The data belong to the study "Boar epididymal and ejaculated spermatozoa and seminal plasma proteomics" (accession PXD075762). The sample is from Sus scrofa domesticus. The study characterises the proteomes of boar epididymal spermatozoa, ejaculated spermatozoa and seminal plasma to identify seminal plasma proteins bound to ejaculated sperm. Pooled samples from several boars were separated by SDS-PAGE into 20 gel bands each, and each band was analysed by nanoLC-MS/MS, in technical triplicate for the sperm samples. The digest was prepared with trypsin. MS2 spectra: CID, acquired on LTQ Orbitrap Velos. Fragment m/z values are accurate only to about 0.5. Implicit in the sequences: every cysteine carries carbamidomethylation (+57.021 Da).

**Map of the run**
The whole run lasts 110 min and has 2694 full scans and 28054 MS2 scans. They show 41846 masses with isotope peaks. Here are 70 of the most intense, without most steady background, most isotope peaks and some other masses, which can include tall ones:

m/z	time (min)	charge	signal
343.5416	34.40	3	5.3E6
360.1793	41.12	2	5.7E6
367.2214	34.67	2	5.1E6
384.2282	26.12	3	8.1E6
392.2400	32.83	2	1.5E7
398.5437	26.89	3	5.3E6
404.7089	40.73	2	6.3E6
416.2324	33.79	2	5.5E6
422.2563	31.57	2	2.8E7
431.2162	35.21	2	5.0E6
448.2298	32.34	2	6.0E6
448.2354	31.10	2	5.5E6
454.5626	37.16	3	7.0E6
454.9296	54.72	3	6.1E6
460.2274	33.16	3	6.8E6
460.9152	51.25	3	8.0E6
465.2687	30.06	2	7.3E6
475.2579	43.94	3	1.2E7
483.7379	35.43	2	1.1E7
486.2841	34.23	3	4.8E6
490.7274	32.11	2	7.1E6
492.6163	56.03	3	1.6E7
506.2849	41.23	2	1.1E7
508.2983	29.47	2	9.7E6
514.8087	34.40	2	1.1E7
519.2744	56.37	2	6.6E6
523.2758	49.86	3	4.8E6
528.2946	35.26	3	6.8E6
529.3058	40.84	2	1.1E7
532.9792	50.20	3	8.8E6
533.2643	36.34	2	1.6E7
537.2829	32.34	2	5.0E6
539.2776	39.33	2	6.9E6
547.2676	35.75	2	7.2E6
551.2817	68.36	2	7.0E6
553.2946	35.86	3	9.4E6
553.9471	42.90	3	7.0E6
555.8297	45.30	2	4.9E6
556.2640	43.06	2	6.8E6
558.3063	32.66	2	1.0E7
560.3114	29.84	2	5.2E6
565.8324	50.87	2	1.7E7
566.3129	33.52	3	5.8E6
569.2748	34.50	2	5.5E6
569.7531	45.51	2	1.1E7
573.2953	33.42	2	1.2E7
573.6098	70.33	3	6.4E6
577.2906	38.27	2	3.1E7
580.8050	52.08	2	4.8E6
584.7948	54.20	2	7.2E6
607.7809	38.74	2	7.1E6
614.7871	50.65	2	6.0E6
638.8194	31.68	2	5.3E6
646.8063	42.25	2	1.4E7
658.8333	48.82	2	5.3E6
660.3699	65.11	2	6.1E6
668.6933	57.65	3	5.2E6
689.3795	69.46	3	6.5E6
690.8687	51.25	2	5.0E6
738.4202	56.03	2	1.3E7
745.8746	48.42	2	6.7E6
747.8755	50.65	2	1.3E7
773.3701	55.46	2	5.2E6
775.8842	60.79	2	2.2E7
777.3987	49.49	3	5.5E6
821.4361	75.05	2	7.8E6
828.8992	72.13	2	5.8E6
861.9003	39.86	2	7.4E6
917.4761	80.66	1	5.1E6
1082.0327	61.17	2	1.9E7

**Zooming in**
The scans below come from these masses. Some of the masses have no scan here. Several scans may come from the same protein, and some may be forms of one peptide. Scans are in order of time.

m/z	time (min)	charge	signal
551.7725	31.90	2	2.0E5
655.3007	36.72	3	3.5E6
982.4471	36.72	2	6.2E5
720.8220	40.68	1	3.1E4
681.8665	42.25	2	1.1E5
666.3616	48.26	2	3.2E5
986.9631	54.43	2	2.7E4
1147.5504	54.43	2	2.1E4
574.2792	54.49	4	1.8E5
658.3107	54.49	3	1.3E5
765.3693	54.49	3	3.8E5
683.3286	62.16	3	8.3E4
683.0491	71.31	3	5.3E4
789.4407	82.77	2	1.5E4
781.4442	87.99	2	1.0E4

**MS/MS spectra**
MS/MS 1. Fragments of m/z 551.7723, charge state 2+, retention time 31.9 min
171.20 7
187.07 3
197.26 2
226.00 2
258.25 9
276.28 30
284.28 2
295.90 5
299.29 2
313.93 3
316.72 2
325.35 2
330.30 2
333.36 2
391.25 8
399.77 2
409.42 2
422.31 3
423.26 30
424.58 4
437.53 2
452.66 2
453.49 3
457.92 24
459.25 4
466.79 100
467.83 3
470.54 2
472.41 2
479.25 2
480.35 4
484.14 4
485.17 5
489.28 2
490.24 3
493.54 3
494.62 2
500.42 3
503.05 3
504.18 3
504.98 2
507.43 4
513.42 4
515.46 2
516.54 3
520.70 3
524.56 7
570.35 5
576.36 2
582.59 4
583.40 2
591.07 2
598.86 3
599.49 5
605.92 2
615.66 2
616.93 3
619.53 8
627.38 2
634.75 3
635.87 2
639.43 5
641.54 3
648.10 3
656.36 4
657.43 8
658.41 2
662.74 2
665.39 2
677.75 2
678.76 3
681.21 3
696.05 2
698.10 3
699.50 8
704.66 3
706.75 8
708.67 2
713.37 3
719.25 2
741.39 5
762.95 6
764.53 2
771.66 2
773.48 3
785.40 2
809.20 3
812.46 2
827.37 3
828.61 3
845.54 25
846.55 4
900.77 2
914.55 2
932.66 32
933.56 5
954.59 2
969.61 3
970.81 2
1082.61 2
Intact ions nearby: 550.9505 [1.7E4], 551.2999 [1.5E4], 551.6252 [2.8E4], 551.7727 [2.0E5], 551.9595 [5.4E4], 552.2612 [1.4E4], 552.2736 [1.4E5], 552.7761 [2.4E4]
Ranking:
1) AVSPEDLDTR (prob. 0.99)
Ions assigned: y2 at 276.28, y3 at 391.25, y7 at 845.54, y7^2+ at 423.26, y8 at 932.66, y8^2+ at 466.79, b2 at 171.20, b3 at 258.25, b6 at 599.49, y8-18^2+ at 457.92, y7 iso1 at 846.55, y8 iso1 at 933.56

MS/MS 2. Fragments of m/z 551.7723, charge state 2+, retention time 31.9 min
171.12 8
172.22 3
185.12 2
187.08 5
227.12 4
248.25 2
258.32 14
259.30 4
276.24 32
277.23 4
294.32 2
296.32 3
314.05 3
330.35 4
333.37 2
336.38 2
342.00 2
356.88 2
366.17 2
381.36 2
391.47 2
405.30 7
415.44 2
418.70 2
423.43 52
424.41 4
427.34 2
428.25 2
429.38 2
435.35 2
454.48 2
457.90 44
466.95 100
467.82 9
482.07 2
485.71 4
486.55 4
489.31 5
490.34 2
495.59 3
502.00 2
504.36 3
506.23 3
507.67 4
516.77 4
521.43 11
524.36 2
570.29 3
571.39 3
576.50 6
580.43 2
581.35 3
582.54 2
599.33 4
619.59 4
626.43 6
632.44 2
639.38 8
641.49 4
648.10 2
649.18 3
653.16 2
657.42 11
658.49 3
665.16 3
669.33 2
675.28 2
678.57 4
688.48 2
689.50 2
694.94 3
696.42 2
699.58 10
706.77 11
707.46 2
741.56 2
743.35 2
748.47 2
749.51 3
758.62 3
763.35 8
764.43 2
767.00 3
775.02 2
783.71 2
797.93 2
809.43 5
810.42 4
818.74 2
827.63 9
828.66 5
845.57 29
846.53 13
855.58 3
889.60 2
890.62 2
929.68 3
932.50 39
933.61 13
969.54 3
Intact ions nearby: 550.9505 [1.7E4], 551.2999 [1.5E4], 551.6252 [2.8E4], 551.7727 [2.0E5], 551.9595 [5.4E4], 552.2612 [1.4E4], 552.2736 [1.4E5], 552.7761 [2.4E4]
Same precursor as scan 1 and at about the same time. Shared peaks include scan 1's b2, b3, b6, y2, y7, y7^2+, y8 and y8^2+.
Ranking:
1) AVSPEDLDTR (prob. 0.99)
Ions assigned: y2 at 276.24, y4 at 504.36, y6 at 748.47, y7 at 845.57, y7^2+ at 423.43, y8 at 932.50, y8^2+ at 466.95, b2 at 171.12, b3 at 258.32, b6 at 599.33, b8 at 827.63, y8-18^2+ at 457.90, b6-18 at 581.35, b8-18 at 809.43, b8 iso1 at 828.66, y7 iso1 at 846.53, y8 iso1 at 933.61

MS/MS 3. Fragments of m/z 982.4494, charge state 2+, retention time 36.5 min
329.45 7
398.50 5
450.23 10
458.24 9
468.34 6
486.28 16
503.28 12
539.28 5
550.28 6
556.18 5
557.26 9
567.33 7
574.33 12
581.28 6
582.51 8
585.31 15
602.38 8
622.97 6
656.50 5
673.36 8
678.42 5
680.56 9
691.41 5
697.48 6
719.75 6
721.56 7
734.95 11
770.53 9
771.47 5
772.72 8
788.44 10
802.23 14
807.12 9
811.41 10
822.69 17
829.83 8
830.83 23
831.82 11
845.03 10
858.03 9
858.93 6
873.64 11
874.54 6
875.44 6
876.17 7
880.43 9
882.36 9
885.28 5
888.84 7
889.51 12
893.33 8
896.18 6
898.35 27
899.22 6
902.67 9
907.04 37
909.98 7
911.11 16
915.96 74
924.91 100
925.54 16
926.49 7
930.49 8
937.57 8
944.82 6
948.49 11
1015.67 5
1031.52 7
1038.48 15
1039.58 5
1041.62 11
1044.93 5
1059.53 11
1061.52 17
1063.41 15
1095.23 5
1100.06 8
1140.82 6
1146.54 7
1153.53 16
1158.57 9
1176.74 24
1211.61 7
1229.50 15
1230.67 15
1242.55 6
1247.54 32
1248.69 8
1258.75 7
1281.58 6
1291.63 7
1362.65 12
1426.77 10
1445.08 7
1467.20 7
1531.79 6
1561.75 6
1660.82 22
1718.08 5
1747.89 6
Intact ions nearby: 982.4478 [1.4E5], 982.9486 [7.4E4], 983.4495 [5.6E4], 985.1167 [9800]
Ranking:
1) VSSDNVADLHDKYSESTP (prob. 0.99)
Ions assigned: y7 at 811.41, y9 at 1063.41, y11 at 1291.63, y12 at 1362.65, y16^2+ at 889.51, b5 at 503.28, b6 at 602.38, b7 at 673.36, b10 at 1038.48, b11 at 1153.53, b12 at 1281.58, b14 at 1531.79, b15 at 1660.82, b16 at 1747.89, b17^2+ at 924.91, y10-18 at 1158.57, y16-18^2+ at 880.43, b5-17 at 486.28, b6-17 at 585.31, b13-18 at 1426.77, b17-18^2+ at 915.96, a6 at 574.33, b8 or y14^2+ at 788.44, b10 iso1 at 1039.58

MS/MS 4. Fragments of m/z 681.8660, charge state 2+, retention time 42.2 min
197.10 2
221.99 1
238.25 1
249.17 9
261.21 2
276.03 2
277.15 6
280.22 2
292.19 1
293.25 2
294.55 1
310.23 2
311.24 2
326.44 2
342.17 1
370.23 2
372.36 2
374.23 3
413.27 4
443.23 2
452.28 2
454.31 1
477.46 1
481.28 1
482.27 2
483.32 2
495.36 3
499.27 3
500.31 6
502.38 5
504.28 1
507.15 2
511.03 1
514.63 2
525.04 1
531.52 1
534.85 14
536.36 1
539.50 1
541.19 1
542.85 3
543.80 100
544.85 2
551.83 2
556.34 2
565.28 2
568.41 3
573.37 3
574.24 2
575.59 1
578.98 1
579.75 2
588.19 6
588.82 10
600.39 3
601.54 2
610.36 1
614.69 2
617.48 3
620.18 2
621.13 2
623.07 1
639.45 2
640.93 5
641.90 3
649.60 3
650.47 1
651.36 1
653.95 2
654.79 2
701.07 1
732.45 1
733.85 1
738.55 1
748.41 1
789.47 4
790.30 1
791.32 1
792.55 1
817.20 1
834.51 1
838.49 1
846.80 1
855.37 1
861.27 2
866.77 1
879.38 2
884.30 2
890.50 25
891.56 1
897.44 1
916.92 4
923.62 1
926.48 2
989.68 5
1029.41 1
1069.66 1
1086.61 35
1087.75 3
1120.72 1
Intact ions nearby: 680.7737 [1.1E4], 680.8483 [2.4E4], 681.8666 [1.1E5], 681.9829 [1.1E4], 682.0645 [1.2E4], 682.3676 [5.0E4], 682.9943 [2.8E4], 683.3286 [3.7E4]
Ranking:
1) YLPVTDTAQLNK (prob. 0.99)
Ions assigned: y4 at 502.38, y5 at 573.37, y7 at 789.47, y8 at 890.50, y9^2+ at 495.36, y10 at 1086.61, y10^2+ at 543.80, y11^2+ at 600.39, b2 at 277.15, y10-18^2+ at 534.85, a2 at 249.17, y7 iso1 at 790.30, y8 iso1 at 891.56, y10 iso1 at 1087.75

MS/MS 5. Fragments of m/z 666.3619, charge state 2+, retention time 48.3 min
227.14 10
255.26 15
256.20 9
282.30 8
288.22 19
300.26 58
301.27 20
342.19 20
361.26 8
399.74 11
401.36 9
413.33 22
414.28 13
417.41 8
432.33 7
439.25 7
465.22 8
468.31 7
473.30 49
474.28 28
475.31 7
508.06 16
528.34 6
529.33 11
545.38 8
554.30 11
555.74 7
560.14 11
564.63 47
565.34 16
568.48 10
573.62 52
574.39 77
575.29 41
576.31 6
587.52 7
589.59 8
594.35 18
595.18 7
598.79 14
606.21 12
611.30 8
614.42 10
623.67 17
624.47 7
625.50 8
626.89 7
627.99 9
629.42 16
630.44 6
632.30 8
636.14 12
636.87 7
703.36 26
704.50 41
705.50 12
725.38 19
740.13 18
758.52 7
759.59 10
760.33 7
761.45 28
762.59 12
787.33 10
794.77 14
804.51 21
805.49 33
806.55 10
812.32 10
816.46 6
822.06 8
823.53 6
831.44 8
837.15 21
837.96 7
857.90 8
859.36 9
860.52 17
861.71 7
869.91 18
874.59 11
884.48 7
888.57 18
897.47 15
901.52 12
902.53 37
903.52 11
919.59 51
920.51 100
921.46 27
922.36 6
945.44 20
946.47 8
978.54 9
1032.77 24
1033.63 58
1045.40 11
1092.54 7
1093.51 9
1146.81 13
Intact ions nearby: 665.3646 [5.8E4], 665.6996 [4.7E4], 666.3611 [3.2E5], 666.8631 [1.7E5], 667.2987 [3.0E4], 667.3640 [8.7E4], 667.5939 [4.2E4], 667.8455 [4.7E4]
Ranking:
1) SVLLDTETGQLR (prob. 0.99)
Ions assigned: y2 at 288.22, y4 at 473.30, y5 at 574.39, y6 at 703.36, y7 at 804.51, y8 at 919.59, y10^2+ at 573.62, b3 at 300.26, b4 at 413.33, b5 at 528.34, b6 at 629.42, b7 at 758.52, y8-18 at 901.52, b3-18 at 282.30, b6-18 at 611.30, a8 at 831.44, b6 iso1 at 630.44

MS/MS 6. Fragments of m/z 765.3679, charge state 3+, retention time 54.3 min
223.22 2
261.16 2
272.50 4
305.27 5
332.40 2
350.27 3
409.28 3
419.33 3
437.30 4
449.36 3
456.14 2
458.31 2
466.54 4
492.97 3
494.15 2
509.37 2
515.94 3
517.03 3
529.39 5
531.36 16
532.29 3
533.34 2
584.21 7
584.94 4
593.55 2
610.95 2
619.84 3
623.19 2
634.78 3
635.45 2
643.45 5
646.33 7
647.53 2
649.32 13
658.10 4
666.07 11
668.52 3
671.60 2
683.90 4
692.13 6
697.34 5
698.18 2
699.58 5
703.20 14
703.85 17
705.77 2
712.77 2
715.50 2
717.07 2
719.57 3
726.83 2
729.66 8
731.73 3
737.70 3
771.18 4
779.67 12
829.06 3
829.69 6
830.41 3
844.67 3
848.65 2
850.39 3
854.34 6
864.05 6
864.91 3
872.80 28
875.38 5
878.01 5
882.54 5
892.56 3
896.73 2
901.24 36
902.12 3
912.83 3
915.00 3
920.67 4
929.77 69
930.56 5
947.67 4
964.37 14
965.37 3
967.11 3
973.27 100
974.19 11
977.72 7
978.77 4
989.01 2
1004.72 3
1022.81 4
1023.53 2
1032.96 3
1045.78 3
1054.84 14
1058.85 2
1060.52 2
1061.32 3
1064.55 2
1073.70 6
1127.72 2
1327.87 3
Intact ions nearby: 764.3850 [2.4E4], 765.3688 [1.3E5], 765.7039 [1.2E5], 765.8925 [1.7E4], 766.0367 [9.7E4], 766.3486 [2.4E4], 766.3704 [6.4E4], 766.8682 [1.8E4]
Ranking:
1) DAYSGGSVNLYHVREDGWIR (prob. 0.99)
Ions assigned: y4 at 531.36, y5 at 646.33, y10^2+ at 666.07, y12^2+ at 779.67, y13^2+ at 829.06, y14^2+ at 872.80, y15^2+ at 901.24, y16^2+ at 929.77, y17^2+ at 973.27, y17^3+ at 649.32, y18^2+ at 1054.84, b3 at 350.27, b4 at 437.30, b10 at 964.37, y4 iso1 at 532.29, y5 iso1 at 647.53, b10 iso1 at 965.37

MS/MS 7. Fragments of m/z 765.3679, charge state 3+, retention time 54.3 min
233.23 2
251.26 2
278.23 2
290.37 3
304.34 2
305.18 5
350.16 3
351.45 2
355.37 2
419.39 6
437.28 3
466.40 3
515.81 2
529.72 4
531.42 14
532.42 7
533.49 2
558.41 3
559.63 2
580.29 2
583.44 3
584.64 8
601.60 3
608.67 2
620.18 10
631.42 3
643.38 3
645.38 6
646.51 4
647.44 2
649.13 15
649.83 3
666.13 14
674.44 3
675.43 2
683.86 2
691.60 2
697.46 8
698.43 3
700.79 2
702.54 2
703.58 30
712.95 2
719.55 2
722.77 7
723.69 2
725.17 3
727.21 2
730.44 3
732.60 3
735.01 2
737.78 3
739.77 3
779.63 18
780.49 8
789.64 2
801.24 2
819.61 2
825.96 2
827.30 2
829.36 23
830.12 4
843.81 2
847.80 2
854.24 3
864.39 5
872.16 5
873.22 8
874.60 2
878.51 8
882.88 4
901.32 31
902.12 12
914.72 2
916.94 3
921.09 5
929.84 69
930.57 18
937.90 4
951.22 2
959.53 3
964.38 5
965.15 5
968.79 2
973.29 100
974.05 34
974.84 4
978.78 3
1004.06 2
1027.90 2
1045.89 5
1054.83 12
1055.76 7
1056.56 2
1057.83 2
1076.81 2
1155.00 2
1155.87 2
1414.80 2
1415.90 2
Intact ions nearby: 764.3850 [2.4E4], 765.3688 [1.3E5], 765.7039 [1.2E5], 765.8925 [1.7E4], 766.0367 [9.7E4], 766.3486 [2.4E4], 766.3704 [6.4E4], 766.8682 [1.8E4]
Same precursor as scan 6 and at about the same time. Shared peaks include scan 6's y10^2+, y12^2+, y13^2+, y15^2+, y16^2+, y17^2+, y17^3+ and y18^2+.
Ranking:
1) DAYSGGSVNLYHVREDGWIR (prob. 0.99)
Ions assigned: y4 at 531.42, y10^2+ at 666.13, y12^2+ at 779.63, y13^2+ at 829.36, y15^2+ at 901.32, y16^2+ at 929.84, y17^2+ at 973.29, y17^3+ at 649.13, y18^2+ at 1054.83, y18^3+ at 703.58, b3 at 350.16, b4 at 437.28, b10 at 964.38, b18^2+ at 1004.06, b7-18 or y16^3+ at 620.18

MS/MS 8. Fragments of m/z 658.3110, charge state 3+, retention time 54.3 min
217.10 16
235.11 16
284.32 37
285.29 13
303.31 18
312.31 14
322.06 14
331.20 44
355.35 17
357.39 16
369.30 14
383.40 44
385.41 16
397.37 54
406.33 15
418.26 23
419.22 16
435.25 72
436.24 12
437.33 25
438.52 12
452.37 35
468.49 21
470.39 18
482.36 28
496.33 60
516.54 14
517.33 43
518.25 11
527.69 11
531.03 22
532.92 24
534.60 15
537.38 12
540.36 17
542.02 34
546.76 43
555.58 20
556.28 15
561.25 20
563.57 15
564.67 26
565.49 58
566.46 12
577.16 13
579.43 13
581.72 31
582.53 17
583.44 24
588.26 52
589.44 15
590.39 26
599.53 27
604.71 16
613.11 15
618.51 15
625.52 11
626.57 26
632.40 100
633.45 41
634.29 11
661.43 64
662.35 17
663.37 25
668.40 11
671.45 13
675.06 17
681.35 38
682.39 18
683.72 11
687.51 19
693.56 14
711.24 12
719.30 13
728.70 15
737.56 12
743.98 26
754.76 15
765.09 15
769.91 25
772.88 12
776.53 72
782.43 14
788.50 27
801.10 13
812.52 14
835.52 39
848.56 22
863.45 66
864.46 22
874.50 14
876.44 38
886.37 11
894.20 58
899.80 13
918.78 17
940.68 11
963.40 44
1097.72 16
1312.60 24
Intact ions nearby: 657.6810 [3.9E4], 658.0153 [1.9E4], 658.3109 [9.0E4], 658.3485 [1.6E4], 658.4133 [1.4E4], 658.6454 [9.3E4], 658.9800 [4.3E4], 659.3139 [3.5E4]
Ranking:
1) FRQEAPFSFSDPEPYR (prob. 0.99)
Ions assigned: y3 at 435.25, y5 at 661.43, y5^2+ at 331.20, y6 at 776.53, y7 at 863.45, y11^2+ at 671.45, y14^2+ at 835.52, b4 at 561.25, b5 at 632.40, b7 at 876.44, b8 at 963.40, b8^2+ at 482.36, b10^2+ at 599.53, b11 at 1312.60, b13^2+ at 769.91, y3-17 at 418.26, y3 iso1 at 436.24, b5 iso1 at 633.45, y5 iso1 at 662.35, y7 iso1 at 864.46

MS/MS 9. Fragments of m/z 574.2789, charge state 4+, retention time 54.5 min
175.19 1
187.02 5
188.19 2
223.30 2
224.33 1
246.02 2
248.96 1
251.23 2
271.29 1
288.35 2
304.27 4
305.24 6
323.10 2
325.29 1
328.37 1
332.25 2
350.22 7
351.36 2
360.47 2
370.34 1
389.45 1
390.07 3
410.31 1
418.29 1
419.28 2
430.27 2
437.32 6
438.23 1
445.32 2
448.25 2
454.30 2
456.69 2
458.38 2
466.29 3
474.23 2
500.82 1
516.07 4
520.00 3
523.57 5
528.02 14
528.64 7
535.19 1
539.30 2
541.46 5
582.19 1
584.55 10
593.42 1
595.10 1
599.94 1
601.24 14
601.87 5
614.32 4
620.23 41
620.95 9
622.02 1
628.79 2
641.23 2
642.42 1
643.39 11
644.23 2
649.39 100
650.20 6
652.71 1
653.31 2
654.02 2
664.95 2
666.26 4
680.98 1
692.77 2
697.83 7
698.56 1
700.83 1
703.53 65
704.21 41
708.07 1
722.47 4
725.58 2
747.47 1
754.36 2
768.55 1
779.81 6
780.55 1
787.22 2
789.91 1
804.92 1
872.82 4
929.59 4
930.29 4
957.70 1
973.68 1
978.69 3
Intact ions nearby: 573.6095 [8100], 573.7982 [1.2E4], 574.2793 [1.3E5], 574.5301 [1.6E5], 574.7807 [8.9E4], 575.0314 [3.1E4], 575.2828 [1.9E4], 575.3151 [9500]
Same neutral mass as scan 6, at another charge and at about the same time. Shared peaks include scan 6's b3, b4, y16^2+ and y17^3+.
Ranking:
1) DAYSGGSVNLYHVREDGWIR (prob. 0.99)
Ions assigned: y9^2+ at 584.55, y11^2+ at 722.47, y15^3+ at 601.24, y16^2+ at 929.59, y17^3+ at 649.39, y18^3+ at 703.53, b2 at 187.02, b3 at 350.22, b4 at 437.32, b3-18 at 332.25, b4-18 at 419.28, y16^3+ or b7-18 at 620.23, y17-18^3+ or y17-17^3+ at 643.39, b3 iso1 at 351.36, b4 iso1 at 438.23

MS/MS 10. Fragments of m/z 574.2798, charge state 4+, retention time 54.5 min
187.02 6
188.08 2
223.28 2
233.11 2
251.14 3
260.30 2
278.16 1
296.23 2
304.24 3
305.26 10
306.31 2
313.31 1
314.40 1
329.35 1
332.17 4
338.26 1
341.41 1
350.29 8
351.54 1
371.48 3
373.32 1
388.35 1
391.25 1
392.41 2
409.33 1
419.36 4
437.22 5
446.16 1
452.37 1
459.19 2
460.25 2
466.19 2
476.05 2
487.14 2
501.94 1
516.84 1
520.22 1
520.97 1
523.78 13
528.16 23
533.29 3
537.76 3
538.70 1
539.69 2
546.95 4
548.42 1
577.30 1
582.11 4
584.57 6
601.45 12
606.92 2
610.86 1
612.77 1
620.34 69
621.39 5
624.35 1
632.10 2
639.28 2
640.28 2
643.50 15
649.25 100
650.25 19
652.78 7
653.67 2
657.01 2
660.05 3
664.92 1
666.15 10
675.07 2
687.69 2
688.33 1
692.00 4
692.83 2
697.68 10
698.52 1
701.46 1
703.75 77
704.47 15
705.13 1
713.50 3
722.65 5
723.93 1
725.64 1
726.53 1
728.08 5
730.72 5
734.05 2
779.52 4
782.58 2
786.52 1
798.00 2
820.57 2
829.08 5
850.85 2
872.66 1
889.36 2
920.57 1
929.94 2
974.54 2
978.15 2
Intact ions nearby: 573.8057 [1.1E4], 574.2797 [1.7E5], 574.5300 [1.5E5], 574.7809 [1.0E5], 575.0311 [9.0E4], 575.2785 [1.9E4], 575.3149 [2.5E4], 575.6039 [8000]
The same precursor as scan 9 and at about the same time. Recurring here: that scan's b2, b3, b4, y11^2+, y15^3+, y17^3+ and y18^3+.
Ranking:
1) DAYSGGSVNLYHVREDGWIR (prob. 0.99)
Ions assigned: y10^2+ at 666.15, y11^2+ at 722.65, y12^2+ at 779.52, y13^2+ at 829.08, y15^3+ at 601.45, y17^3+ at 649.25, y18^3+ at 703.75, b2 at 187.02, b3 at 350.29, b4 at 437.22, b3-18 at 332.17, b6-18 at 533.29, y16^3+ or b7-18 at 620.34

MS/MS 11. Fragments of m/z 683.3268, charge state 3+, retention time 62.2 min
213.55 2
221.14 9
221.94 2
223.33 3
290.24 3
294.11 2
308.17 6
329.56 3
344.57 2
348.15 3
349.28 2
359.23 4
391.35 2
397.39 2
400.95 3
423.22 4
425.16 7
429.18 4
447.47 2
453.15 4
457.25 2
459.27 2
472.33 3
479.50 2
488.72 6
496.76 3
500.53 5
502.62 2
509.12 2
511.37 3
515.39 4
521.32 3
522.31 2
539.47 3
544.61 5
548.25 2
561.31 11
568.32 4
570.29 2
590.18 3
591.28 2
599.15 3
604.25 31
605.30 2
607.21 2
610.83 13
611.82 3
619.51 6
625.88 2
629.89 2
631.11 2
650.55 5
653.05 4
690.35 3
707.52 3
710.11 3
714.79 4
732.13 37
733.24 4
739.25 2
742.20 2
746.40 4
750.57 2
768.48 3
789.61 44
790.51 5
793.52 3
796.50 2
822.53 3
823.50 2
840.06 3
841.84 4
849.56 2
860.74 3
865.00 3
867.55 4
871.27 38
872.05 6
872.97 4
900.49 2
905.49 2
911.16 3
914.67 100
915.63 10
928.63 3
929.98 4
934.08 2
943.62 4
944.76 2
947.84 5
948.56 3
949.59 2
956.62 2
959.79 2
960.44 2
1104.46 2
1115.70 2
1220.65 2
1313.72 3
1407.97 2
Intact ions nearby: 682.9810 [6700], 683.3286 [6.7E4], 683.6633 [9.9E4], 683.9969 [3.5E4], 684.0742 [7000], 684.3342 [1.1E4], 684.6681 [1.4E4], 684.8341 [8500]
Ranking:
1) GYSYDLEVEQAYDLARR (prob. 0.99)
Ions assigned: y4 at 515.39, y6 at 793.52, y9^2+ at 561.31, y10 at 1220.65, y10^2+ at 610.83, y12^2+ at 732.13, y13^2+ at 789.61, y14^2+ at 871.27, y15^2+ at 914.67, b2 at 221.14, b3 at 308.17, y15-18^3+ at 604.25

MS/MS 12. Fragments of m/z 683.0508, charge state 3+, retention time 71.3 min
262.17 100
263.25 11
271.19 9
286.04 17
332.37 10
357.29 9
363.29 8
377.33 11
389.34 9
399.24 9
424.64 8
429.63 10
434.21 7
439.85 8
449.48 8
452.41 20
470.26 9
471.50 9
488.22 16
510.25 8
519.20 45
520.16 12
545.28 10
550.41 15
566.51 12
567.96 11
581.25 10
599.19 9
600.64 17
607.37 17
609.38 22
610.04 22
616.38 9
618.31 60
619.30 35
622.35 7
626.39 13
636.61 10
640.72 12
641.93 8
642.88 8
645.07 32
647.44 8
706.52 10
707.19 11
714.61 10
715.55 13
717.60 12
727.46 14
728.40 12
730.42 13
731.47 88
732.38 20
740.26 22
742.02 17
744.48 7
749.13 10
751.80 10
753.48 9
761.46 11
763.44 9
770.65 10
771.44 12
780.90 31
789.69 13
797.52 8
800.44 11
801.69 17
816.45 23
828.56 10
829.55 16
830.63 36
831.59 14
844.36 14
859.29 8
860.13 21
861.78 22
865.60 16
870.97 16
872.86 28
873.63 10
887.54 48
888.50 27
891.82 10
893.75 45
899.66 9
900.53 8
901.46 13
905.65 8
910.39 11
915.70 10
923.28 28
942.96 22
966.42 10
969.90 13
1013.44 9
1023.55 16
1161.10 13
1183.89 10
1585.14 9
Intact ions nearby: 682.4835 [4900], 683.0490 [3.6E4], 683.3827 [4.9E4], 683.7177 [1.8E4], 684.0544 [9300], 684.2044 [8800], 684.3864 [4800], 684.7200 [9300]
Ranking:
1) TTTLAFKFLHGVIVAADSR (prob. 0.99)
Ions assigned: y2 at 262.17, y3 at 377.33, y5 at 519.20, y6 at 618.31, y7 at 731.47, y8 at 830.63, y9 at 887.54, y14^2+ at 780.90, y15^2+ at 816.45, y16^2+ at 872.86, y17^2+ at 923.28, b5 at 488.22, b7 at 763.44, b9 at 1023.55, b11^2+ at 609.38, b13^2+ at 715.55, b14^3+ at 510.25, b15^2+ at 800.44, b17^2+ at 893.75, b4-18 at 399.24, b5-18 at 470.26, a6 at 607.37, y5 iso1 at 520.16, y7 iso1 at 732.38, y8 iso1 at 831.59, y9 iso1 at 888.50

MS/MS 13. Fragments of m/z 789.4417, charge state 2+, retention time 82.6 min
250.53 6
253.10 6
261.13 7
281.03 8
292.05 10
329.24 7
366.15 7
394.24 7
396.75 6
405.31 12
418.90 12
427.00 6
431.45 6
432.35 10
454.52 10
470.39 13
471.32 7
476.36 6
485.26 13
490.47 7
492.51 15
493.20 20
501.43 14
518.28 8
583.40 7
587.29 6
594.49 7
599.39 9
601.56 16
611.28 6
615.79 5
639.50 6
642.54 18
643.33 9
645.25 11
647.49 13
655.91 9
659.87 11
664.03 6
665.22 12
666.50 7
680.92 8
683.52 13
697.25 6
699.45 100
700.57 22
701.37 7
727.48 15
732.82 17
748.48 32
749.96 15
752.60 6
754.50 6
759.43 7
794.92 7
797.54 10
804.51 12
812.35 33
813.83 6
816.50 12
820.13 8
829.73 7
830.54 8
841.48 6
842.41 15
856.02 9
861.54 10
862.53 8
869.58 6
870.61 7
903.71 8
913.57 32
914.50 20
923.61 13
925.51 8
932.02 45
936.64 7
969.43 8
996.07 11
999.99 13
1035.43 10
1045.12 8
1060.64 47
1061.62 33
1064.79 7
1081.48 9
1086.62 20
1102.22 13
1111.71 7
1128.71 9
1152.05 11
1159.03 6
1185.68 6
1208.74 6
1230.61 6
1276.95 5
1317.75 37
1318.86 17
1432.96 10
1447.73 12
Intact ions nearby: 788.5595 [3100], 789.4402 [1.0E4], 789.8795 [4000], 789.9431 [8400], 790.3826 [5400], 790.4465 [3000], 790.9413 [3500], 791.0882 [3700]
Ranking:
1) IM[Oxidation]SGIFTIGPLWVK (prob. 0.99)
Ions assigned: y3 at 432.35, y5 at 642.54, y6 at 699.45, y7 at 812.35, y8 at 913.57, y9 at 1060.64, y12 at 1317.75, b2 at 261.13, b4 at 405.31, b5 at 518.28, b6 at 665.22, b9 at 936.64, b7-18 at 748.48, b8-18 at 861.54, b11-18 at 1128.71, y6 iso1 at 700.57, y8 iso1 at 914.50, y9 iso1 at 1061.62, y12 iso1 at 1318.86

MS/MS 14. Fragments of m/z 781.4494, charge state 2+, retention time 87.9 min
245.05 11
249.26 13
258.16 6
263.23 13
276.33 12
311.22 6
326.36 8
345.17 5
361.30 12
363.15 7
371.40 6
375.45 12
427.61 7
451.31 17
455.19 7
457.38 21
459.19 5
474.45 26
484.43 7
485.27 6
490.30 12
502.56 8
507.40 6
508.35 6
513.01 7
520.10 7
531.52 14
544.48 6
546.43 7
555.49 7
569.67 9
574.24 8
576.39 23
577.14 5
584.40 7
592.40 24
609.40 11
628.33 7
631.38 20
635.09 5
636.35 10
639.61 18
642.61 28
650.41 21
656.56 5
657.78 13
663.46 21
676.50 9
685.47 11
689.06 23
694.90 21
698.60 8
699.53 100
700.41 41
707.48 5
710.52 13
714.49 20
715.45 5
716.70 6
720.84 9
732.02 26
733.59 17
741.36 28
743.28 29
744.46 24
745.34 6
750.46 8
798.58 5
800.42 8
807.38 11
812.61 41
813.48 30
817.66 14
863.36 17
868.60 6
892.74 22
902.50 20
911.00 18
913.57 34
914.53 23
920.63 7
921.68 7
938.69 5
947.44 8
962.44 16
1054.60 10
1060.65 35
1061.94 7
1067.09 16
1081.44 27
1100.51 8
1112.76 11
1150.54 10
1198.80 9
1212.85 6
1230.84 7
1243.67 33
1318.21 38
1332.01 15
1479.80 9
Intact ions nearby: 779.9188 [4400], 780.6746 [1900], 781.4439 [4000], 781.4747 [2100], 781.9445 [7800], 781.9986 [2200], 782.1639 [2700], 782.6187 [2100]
Against scan 13, this peptide measures about 15.98 Da lighter. Recurring here: scan 13's y5, y6, y7, y8, y9 and y12. Shifted by that mass: scan 13's b2 to 245.05, b5 to 502.56, b9 to 920.63.
Ranking:
1) IMSGIFTIGPLWVK (prob. 0.90)
Ions assigned: y5 at 642.61, y6 at 699.53, y7 at 812.61, y8 at 913.57, y8^2+ at 457.38, y9 at 1060.65, y11 at 1230.84, y12 at 1318.21, b2 at 245.05, b5 at 502.56, b7 at 750.46, b9 at 920.63, y11-18 at 1212.85, b4-18 at 371.40, b5-18 at 484.43, b6-18 at 631.38, b9-18 at 902.50, b11-18 at 1112.76, a4 at 361.30, a5 at 474.45, y6 iso1 at 700.41, y8 iso1 at 914.53

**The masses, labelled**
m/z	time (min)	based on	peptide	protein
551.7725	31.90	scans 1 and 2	AVSPEDLDTR	DNAH17
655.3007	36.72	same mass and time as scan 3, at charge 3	VSSDNVADLHDKYSESTP	PSMB5
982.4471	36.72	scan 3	VSSDNVADLHDKYSESTP	PSMB5
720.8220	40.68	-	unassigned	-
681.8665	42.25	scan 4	YLPVTDTAQLNK	DNAH17
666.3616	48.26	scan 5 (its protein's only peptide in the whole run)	SVLLDTETGQLR	Phospholipase B-like (A0A8D1YKH7) (rests on one peptide)
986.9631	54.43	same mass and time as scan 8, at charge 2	FRQEAPFSFSDPEPYR	DNAH17
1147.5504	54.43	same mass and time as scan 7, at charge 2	DAYSGGSVNLYHVREDGWIR	PSMB5
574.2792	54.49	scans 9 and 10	DAYSGGSVNLYHVREDGWIR	PSMB5
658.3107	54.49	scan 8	FRQEAPFSFSDPEPYR	DNAH17
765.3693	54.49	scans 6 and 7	DAYSGGSVNLYHVREDGWIR	PSMB5
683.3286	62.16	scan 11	GYSYDLEVEQAYDLARR	PSMB5
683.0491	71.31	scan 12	TTTLAFKFLHGVIVAADSR	PSMB5
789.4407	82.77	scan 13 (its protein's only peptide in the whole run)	IM[Oxidation]SGIFTIGPLWVK	UPAR/Ly6 domain-containing protein (A0A8D0NUS3) (rests on one peptide)
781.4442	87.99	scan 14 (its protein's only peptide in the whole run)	IMSGIFTIGPLWVK	UPAR/Ly6 domain-containing protein (A0A8D0NUS3) (rests on one peptide)

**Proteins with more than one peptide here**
- Scans 1, 2, 4 and 8: 3 peptides of Dynein axonemal heavy chain 17 (DNAH17, A0A8D0VEH4). These scans cover residues 1011-1020, 1218-1233 and 2742-2753 of its 4460 residues.
- Scans 3, 6, 7, 9, 10, 11 and 12: 4 peptides of Proteasome subunit beta (PSMB5, A0A4X1V3T5). These scans cover residues 72-90, 213-229 and 238-275 of its 275 residues.